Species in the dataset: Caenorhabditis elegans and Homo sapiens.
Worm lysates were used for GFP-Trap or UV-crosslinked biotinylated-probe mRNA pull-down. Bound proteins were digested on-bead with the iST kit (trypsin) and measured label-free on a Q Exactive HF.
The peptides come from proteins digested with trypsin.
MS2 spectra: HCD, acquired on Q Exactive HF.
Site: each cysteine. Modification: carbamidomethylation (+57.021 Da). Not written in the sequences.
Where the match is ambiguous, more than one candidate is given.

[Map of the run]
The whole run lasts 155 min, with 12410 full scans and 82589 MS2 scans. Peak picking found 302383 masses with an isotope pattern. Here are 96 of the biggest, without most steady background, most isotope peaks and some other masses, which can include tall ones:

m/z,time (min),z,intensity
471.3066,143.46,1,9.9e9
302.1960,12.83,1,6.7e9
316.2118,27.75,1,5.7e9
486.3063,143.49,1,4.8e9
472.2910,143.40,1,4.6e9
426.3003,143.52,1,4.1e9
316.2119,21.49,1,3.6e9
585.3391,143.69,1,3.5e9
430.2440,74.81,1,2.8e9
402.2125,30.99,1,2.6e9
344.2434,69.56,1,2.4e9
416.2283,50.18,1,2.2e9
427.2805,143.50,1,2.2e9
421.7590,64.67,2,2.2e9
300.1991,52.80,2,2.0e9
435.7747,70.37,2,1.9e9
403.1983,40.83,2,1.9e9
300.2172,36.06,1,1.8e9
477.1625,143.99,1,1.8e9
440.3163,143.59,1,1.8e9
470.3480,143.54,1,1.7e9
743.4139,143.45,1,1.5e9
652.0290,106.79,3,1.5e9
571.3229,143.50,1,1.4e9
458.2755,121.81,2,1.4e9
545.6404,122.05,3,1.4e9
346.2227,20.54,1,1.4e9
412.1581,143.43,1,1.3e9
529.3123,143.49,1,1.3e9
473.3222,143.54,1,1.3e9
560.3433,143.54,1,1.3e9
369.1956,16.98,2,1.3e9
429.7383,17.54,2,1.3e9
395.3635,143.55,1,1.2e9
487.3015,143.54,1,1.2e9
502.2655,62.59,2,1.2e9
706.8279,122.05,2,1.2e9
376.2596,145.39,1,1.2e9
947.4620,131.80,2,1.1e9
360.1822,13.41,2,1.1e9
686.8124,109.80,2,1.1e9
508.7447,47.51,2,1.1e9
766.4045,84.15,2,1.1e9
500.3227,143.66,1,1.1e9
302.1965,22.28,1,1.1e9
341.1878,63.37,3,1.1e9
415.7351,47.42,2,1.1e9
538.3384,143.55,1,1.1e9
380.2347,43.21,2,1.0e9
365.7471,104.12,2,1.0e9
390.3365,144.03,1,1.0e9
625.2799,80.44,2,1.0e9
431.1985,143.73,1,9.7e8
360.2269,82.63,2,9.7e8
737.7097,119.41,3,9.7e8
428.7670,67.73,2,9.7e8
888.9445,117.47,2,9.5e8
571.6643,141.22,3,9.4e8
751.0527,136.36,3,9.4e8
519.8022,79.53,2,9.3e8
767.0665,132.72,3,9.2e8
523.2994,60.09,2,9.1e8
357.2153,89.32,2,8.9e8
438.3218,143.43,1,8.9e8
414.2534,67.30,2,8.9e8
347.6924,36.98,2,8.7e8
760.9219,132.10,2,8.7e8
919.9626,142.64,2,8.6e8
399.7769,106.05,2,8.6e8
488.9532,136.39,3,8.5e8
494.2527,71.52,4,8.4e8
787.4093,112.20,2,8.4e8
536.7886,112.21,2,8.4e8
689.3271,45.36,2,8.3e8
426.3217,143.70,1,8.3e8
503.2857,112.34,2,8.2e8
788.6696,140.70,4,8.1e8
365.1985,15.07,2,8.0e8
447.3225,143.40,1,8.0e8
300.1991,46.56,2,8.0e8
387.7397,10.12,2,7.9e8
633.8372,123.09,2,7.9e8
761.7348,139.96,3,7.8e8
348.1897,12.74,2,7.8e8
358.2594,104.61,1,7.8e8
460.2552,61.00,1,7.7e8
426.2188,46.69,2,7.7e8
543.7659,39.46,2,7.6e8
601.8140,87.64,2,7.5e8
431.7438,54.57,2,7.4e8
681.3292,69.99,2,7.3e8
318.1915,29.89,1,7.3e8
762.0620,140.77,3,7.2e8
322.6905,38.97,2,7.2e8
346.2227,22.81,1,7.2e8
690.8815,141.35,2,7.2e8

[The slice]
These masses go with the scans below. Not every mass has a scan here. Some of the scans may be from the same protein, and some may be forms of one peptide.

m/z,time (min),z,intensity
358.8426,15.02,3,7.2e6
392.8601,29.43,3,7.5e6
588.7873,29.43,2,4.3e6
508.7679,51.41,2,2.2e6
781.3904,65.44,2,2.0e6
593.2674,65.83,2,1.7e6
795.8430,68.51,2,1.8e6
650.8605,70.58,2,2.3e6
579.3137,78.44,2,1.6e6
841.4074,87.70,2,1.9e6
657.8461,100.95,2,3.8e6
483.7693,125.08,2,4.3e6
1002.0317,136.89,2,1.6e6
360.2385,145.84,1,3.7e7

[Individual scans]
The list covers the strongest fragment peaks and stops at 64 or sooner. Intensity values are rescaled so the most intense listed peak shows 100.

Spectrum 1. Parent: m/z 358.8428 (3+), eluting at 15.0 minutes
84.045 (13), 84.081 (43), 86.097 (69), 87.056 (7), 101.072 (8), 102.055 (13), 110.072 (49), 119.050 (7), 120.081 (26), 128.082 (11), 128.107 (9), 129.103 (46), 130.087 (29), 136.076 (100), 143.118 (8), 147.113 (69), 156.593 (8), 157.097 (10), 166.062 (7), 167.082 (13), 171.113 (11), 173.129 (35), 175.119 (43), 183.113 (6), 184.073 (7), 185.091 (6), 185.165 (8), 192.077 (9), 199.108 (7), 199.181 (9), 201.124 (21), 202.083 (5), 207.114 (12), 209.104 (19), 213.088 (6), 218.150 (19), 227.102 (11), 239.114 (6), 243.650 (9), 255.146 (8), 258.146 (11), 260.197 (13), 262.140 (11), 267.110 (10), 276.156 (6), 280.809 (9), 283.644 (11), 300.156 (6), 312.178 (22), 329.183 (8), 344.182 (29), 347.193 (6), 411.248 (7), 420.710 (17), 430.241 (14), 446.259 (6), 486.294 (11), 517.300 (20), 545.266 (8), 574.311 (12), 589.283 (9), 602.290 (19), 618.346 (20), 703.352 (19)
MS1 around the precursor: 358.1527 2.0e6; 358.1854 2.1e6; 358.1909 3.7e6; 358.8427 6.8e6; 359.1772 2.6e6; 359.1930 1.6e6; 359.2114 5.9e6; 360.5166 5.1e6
Peaks accounted for:
ion	m/z
y1 +R	175.12
y2 +H	312.18
y2 2+	156.59
y3 +V	411.25
y4 +Y	574.31
y5 +E	703.35
y6 2+ +H	420.71
y6 3+	280.81
a2	207.11
E-H2O immonium	84.05
E immonium	102.06
H immonium	110.07
Y immonium	136.08
Match: YAHEYVHR
Confidence in the match: confident, 99%
From: Prolyl 4-hydroxylase subunit alpha-2 (phy-2, Q20065)

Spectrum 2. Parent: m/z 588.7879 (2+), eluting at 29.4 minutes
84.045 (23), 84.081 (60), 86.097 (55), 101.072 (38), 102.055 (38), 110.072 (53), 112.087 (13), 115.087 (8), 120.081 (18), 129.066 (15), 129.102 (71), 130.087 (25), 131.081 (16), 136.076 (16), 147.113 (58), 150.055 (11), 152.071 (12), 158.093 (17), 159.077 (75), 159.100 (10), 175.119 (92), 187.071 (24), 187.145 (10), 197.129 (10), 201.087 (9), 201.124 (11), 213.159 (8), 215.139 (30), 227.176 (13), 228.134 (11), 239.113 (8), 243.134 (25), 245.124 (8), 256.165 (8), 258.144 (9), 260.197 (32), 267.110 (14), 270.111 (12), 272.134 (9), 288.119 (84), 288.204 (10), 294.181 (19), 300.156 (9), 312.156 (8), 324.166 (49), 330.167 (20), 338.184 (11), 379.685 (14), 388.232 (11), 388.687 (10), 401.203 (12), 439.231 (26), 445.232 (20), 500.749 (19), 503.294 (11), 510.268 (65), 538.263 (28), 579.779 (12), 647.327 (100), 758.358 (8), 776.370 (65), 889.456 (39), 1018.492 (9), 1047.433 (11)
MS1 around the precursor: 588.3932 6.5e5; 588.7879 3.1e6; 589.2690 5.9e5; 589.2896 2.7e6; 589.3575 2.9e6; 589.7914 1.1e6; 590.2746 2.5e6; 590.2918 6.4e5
Peaks accounted for:
ion	m/z
y1 +R	175.12
y2 +Y	338.18
y3 +T	439.23
y4 +A	510.27
y5 +H	647.33
y5 2+	324.17
y6 +E	776.37
y6 2+	388.69
y7 +L	889.46
y7 2+	445.23
y8 +E	1018.49
y9 2+ +G	538.26
b2 +TG	159.08
b3 +E	288.12
b4 +L	401.20
y1-NH3	158.09
y6-H2O	758.36
y6-H2O 2+	379.69
y8-H2O 2+	500.75
b3-H2O	270.11
a2	131.08
precursor-H2O 2+	579.78
GE internal	187.07
EL-CO internal	215.14
EH-CO internal	239.11
EL internal	243.13
EH internal	267.11
GEL internal	300.16
E-H2O immonium	84.05
L/I immonium	86.10
E immonium	102.06
H immonium	110.07
R-NH3 immonium	112.09
Y immonium	136.08
Match: TGELEHATYR
Confidence in the match: confident, 99%
From: Prolyl 4-hydroxylase subunit alpha-2 (phy-2, Q20065)

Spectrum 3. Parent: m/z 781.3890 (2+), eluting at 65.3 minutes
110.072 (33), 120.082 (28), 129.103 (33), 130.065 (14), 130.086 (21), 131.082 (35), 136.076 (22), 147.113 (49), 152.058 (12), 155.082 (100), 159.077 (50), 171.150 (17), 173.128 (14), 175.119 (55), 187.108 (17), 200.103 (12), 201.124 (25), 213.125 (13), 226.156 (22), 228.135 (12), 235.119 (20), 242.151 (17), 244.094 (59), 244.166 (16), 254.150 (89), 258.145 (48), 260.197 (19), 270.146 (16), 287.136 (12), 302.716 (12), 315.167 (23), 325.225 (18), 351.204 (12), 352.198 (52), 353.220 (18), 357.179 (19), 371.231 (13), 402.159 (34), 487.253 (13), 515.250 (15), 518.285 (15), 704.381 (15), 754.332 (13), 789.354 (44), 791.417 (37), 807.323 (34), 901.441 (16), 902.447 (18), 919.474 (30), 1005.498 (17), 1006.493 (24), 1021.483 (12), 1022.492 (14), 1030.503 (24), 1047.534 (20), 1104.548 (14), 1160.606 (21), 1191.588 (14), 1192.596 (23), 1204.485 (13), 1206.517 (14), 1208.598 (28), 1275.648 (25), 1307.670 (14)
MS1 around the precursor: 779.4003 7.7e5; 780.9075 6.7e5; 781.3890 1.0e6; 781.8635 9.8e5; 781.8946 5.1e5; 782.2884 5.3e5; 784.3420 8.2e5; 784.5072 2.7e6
Peaks accounted for:
ion	m/z
y1 +K	147.11
y2 +I	260.20
y4 +EE	518.29
y6 +SV	704.38
y7 +S	791.42
y8 +Q	919.47
y9 +Q	1047.53
y10 +L	1160.61
y11 +D	1275.65
b2 +SA	159.08
b3 +Q	287.14
b4 +D	402.16
b5 +L	515.25
y1-H2O	129.10
y1-NH3	130.09
y3-H2O	371.23
y8-NH3	902.45
y9-NH3	1030.50
b7-NH3	754.33
a2	131.08
a5	487.25
QDL internal	357.18
Match: SAQDLQQSSVEEIK
Confidence in the match: confident, 99%
From: HoloCentric chromosome binding Protein (hcp-2, Q22257)

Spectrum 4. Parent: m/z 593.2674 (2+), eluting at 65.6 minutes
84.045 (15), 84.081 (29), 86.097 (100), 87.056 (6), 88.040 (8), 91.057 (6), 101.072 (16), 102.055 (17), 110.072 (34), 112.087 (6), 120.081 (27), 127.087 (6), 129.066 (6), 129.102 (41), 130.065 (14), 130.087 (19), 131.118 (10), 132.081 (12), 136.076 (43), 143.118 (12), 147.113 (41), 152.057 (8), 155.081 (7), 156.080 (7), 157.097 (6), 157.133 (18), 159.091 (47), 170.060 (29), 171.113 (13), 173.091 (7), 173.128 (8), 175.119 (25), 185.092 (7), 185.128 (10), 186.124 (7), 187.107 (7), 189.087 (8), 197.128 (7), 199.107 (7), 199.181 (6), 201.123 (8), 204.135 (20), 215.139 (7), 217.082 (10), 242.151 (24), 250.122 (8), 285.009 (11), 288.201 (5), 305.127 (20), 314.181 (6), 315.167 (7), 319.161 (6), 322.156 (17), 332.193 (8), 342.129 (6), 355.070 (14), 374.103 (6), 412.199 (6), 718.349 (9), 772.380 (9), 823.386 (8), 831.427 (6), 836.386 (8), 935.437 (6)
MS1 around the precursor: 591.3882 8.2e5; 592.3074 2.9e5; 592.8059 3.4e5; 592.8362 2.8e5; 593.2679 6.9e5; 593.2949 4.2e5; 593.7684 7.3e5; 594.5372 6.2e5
Peaks accounted for:
ion	m/z
y1 +K	147.11
y2 +G	204.14
y3 +Q	332.19
y7	836.39
y1-H2O	129.10
y1-NH3	130.09
y2-H2O	186.12
y2-NH3	187.11
y3-H2O	314.18
y3-NH3	315.17
y7-CH4SO	772.38
a2	322.16
E-H2O immonium	84.05
K-NH3 immonium	84.08
L/I immonium	86.10
D immonium	88.04
Q immonium	101.07
E immonium	102.06
Y immonium	136.08
W immonium	159.09
Match: WYEDM[+15.9949]LQGK
Confidence in the match: confident, 99%
From: Prolyl 4-hydroxylase subunit alpha-2 (phy-2, Q20065)

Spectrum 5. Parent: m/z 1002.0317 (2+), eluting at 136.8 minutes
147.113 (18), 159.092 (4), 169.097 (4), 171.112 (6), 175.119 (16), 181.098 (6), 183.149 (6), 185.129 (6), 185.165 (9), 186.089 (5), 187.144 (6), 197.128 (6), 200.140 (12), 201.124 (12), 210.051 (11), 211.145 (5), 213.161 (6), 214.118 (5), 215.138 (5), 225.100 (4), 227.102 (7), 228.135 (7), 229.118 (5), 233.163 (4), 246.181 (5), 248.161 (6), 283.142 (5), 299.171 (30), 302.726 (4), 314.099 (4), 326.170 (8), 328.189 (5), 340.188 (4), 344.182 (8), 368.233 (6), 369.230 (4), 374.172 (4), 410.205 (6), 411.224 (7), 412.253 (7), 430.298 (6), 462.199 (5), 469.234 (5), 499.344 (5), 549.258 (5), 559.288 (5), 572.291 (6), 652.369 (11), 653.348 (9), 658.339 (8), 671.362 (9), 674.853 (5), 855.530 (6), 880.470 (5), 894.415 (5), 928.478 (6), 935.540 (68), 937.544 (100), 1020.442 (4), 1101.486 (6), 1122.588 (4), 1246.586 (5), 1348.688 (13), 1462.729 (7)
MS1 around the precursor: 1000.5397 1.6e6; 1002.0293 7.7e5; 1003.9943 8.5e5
Peaks accounted for:
ion	m/z
y1 +K	147.11
y2 +T	248.16
y3 +Y	411.22
y6 +GIA	652.37
y8 +ID	880.47
y12	1348.69
y12 2+	674.85
y13 +N	1462.73
b2 +LA	185.13
b3 +N	299.17
b4 +I	412.25
b10	1122.59
Match: LANIQNPELEIDGIAYTK via the M+1 peak
Confidence in the match: confident, 99%
From: N(6)-L-threonylcarbamoyladenine synthase (CELE_Y71H2AM.1, Q9BL28)

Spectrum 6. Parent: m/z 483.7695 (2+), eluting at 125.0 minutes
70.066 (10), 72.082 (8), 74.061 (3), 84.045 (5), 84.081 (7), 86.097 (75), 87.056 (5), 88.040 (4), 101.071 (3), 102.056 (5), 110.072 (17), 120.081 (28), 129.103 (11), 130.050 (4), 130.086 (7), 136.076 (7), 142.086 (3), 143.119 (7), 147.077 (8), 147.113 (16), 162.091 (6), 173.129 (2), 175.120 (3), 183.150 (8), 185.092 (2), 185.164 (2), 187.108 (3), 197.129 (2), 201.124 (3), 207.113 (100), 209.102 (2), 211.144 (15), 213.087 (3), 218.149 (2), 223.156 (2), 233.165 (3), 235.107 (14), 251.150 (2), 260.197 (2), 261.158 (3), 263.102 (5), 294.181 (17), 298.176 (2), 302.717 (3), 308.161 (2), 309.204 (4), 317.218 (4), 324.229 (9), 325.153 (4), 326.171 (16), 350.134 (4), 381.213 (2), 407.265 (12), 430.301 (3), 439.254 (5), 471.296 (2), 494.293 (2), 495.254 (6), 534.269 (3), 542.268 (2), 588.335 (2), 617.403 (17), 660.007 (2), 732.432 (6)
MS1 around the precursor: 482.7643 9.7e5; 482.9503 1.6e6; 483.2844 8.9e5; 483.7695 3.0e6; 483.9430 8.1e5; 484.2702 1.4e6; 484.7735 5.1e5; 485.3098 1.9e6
Peaks accounted for:
ion	m/z
y1 +K	147.11
y2 +F	294.18
y3 +I	407.27
y5 +PI	617.40
y5 2+	309.20
y6 +D	732.43
b2 +SF	235.11
b3 +D	350.13
y1-H2O	129.10
y1-NH3	130.09
a2	207.11
PI-CO internal	183.15
DP-CO internal	185.09
PI internal	211.14
DP internal	213.09
IF-CO internal	233.17
IF internal	261.16
FD internal	263.10
PII internal	324.23
DPI internal	326.17
DPII internal	439.25
PIIF internal	471.30
P immonium	70.07
K-NH3 immonium	84.08
L/I immonium	86.10
D immonium	88.04
F immonium	120.08
Match: SFDPIIFK
Confidence in the match: confident, 98%
From: E3 ubiquitin-protein ligase etc-1 (etc-1, O17736)

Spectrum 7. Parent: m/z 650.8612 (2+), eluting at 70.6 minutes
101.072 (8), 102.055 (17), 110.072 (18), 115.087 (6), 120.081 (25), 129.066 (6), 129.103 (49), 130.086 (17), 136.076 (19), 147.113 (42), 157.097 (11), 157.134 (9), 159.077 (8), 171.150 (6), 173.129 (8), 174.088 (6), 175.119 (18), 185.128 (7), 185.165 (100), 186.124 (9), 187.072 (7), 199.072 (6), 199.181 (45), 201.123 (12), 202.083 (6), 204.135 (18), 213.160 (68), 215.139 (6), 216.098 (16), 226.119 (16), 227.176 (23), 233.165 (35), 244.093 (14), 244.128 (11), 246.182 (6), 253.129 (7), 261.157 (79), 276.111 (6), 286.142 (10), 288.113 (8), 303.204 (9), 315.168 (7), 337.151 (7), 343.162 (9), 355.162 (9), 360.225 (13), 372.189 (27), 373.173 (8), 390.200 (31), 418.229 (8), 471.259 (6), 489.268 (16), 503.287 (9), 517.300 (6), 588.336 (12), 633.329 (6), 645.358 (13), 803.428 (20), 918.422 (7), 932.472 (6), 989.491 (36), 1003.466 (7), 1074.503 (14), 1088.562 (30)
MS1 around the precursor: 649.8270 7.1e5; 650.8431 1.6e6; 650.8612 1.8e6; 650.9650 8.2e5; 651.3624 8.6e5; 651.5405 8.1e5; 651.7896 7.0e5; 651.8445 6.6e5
Peaks accounted for:
ion	m/z
y1 +K	147.11
y2 +V	246.18
y3 +N	360.23
y4 +E	489.27
y5 +V	588.34
y7 +SQ	803.43
y8 +E	932.47
y9 +G	989.49
y10 +V	1088.56
b2 +LV	213.16
y1-H2O	129.10
y1-NH3	130.09
y4-H2O	471.26
a2	185.17
VGE internal	286.14
SQV internal	315.17
VEN internal	343.16
VGES internal	373.17
Q immonium	101.07
E immonium	102.06
Match: LVVGESQVENVK
Confidence in the match: confident, 99%
From: HoloCentric chromosome binding Protein (hcp-2, Q22257)

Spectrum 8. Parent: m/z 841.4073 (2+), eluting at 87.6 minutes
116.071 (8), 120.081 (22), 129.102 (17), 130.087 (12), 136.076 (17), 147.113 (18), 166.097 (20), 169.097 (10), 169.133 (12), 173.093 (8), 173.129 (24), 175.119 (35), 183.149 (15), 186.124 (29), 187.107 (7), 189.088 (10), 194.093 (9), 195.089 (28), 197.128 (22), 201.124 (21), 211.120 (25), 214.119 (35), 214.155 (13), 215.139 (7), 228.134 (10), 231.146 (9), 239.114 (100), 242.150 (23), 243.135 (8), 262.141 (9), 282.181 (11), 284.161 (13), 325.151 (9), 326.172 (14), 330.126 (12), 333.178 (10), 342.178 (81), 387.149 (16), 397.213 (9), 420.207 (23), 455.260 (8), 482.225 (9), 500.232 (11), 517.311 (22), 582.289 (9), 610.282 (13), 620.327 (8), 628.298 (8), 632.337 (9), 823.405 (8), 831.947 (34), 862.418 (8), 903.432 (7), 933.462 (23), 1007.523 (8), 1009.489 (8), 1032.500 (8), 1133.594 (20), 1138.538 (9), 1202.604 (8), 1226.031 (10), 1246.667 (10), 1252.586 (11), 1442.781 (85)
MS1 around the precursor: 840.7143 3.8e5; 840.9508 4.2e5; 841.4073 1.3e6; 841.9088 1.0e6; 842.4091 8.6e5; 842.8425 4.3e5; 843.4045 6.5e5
Peaks accounted for:
ion	m/z
y1 +K	147.11
y2 +D	262.14
y3 +A	333.18
y4 +S	420.21
y6 +TV	620.33
y8 +NQ	862.42
y9 +F	1009.49
y10 +E	1138.54
y11 +N	1252.59
b2 +TS	189.09
y1-H2O	129.10
y1-NH3	130.09
b3-H2O	284.16
F immonium	120.08
Match: TSLQNEFNQTVSADK
Confidence in the match: fairly confident, 90%
From: HoloCentric chromosome binding Protein (hcp-2, Q22257)

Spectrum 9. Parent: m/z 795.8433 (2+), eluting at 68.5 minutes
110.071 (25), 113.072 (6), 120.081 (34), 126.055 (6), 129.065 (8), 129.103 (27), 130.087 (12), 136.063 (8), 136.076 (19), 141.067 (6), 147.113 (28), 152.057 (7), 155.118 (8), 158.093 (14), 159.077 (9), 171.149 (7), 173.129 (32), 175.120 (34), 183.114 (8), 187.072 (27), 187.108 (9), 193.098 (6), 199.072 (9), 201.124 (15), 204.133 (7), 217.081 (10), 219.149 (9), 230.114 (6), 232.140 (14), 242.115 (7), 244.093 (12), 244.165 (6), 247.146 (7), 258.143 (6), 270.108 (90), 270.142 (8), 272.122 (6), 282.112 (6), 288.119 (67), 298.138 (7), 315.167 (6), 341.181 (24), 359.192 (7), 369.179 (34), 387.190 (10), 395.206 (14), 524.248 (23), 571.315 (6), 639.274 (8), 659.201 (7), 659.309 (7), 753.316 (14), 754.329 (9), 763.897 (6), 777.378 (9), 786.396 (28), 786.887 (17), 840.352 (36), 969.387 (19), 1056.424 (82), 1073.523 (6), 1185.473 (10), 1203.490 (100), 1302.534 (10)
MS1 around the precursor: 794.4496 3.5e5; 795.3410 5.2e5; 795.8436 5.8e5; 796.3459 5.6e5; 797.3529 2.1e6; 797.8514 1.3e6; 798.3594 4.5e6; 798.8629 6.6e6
Peaks accounted for:
ion	m/z
y1 +R	175.12
y2 +G	232.14
y3 +Y	395.21
y4 +E	524.25
y5 +D	639.27
y6 +N	753.32
y7 +S	840.35
y8 +E	969.39
y9 +S	1056.42
y10 +F	1203.49
b2 +AD	187.07
b3 +T	288.12
b4 +V	387.19
y1-NH3	158.09
y10-H2O	1185.47
b3-H2O	270.11
b4-H2O	369.18
a2	159.08
a4	359.19
TV-CO internal	173.13
TV-H2O internal	183.11
DT-H2O internal	199.07
TV internal	201.12
DT internal	217.08
VF-CO internal	219.15
VF internal	247.15
F immonium	120.08
Y immonium	136.08
Match: ADTVFSESNDEYGR via the M+1 peak
Confidence in the match: confident, 99%
From: Major facilitator superfamily (MFS) profile domain-containing protein (CELE_T08B1.1, A0A0K3AVV4)

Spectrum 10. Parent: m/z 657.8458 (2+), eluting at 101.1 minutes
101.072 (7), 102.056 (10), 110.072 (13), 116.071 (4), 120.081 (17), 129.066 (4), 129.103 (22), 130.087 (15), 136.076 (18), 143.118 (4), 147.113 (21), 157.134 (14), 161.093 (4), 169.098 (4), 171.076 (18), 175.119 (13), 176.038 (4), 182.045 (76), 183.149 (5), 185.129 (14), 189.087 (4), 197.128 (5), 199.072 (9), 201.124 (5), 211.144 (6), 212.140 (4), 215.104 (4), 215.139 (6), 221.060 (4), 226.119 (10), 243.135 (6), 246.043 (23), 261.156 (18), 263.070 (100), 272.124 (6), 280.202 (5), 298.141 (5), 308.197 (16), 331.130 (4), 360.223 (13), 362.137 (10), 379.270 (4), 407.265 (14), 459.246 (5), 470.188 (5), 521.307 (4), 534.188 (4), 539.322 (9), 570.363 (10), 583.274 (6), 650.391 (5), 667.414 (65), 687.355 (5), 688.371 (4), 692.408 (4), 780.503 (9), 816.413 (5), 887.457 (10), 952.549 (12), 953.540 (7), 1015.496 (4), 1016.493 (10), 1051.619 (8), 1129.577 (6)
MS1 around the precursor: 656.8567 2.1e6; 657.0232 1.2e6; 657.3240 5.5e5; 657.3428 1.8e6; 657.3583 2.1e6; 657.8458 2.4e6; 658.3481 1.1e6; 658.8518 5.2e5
Peaks accounted for:
ion	m/z
y1 +K	147.11
y2 +N	261.16
y3 +V	360.22
y5 +PI	570.36
y6 +P	667.41
y7 +L	780.50
y9 +GD	952.55
y10 +V	1051.62
b2 +DM[+15.9949]	263.07
b3 +V	362.14
b5 +GD	534.19
y1-H2O	129.10
y1-NH3	130.09
y6-NH3	650.39
b2-CH4SO	199.07
b3-CH4SO	298.14
b5-CH4SO	470.19
b6-CH4SO	583.27
VGD internal	272.12
LPP internal	308.20
PPIV internal	407.27
PPIVN internal	521.31
Match: DM[+15.9949]VGDLPPIVNK via the M+1 peak
Confidence in the match: confident, 99%
From: Prolyl 4-hydroxylase subunit alpha-2 (phy-2, Q20065)

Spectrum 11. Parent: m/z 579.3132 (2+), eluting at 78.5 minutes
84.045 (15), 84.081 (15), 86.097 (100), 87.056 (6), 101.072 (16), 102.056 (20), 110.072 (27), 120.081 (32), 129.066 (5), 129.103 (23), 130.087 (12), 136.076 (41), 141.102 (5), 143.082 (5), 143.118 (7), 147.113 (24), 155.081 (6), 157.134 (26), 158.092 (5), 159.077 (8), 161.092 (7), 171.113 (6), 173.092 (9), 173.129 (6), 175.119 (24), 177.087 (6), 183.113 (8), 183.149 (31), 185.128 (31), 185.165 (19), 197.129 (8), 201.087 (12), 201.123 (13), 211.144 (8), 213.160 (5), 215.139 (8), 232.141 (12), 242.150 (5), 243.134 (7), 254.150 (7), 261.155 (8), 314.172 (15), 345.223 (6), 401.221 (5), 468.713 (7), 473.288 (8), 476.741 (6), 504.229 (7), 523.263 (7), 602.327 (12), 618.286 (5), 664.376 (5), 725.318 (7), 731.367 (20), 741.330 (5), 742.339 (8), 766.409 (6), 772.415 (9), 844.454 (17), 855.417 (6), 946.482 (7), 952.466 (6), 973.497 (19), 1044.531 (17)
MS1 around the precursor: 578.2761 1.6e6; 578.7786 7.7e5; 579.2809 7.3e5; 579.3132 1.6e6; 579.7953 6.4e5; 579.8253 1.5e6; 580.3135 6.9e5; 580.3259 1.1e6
Peaks accounted for:
ion	m/z
y1 +R	175.12
y2 +G	232.14
y3 +L	345.22
y4 +Q	473.29
y5 +E	602.33
y6 +E	731.37
y7 +L	844.45
y8 +E	973.50
y9 +A	1044.53
b2 +IA	185.13
b3 +E	314.17
y1-NH3	158.09
a2	157.13
E-H2O immonium	84.05
L/I immonium	86.10
Q immonium	101.07
E immonium	102.06
Match: IAELEEQLGR
Confidence in the match: confident, 99%
From: HoloCentric chromosome binding Protein (hcp-2, Q22257)

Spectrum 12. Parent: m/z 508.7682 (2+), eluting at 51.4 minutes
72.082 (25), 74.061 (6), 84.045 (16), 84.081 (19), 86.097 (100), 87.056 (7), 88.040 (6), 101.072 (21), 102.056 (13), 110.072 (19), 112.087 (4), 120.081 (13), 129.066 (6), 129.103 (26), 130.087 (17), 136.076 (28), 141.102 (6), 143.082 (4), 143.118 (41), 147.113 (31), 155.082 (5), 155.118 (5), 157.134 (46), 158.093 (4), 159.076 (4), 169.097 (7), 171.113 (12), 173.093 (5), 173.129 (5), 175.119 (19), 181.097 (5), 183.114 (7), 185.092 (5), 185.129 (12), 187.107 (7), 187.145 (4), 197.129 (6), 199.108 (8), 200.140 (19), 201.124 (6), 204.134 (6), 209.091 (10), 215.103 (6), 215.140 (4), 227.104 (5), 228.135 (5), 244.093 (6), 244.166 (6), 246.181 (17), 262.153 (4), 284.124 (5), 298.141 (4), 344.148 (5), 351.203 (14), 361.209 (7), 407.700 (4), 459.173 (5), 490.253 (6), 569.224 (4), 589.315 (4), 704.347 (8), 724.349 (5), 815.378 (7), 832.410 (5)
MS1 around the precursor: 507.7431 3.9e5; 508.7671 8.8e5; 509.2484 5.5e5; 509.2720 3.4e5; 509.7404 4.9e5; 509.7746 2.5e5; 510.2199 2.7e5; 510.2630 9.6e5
Peaks accounted for:
ion	m/z
y1 +K	147.11
y2 +V	246.18
y3 +D	361.21
y4 +E	490.25
y5 +V	589.32
y6 +D	704.35
y7 +Q	832.41
b2 +AL	185.13
y1-H2O	129.10
y1-NH3	130.09
y7-NH3	815.38
y7-H2O 2+	407.70
a2	157.13
DVE internal	344.15
DVED internal	459.17
V immonium	72.08
E-H2O immonium	84.05
K-NH3 immonium	84.08
L/I immonium	86.10
D immonium	88.04
Q immonium	101.07
E immonium	102.06
Match: ALQDVEDVK
Confidence in the match: confident, 99%
From: HoloCentric chromosome binding Protein (hcp-2, Q22257)

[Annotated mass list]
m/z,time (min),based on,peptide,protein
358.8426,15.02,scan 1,YAHEYVHR,phy-2
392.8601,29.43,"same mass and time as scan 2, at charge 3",TGELEHATYR,phy-2
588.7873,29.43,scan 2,TGELEHATYR,phy-2
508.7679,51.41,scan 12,ALQDVEDVK,hcp-2
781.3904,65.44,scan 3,SAQDLQQSSVEEIK,hcp-2
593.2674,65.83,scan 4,WYEDM[+15.9949]LQGK,phy-2
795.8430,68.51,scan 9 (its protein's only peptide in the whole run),ADTVFSESNDEYGR via the M+1 peak,Major facilitator superfamily (MFS) profile domain-containing protein (A0A0K3AVV4) (rests on one peptide)
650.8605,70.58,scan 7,LVVGESQVENVK,hcp-2
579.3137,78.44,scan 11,IAELEEQLGR,hcp-2
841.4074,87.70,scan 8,TSLQNEFNQTVSADK,hcp-2
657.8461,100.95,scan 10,DM[+15.9949]VGDLPPIVNK via the M+1 peak,phy-2
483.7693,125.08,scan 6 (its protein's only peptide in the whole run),SFDPIIFK,etc-1 (rests on one peptide)
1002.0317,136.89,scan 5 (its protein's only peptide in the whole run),LANIQNPELEIDGIAYTK via the M+1 peak,N(6)-L-threonylcarbamoyladenine synthase (Q9BL28) (rests on one peptide)
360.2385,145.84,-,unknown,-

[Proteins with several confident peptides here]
- Scans 1, 2, 4 and 10: 4 peptides of Prolyl 4-hydroxylase subunit alpha-2 (phy-2, Q20065). These scans cover residues 56-63, 248-268 and 360-369 of its 539 residues.
- Scans 3, 7, 8, 11 and 12: 5 peptides of HoloCentric chromosome binding Protein (hcp-2, Q22257). These scans cover residues 829-842, 887-898, 1002-1010, 1036-1050 and 1158-1167 of its 1295 residues.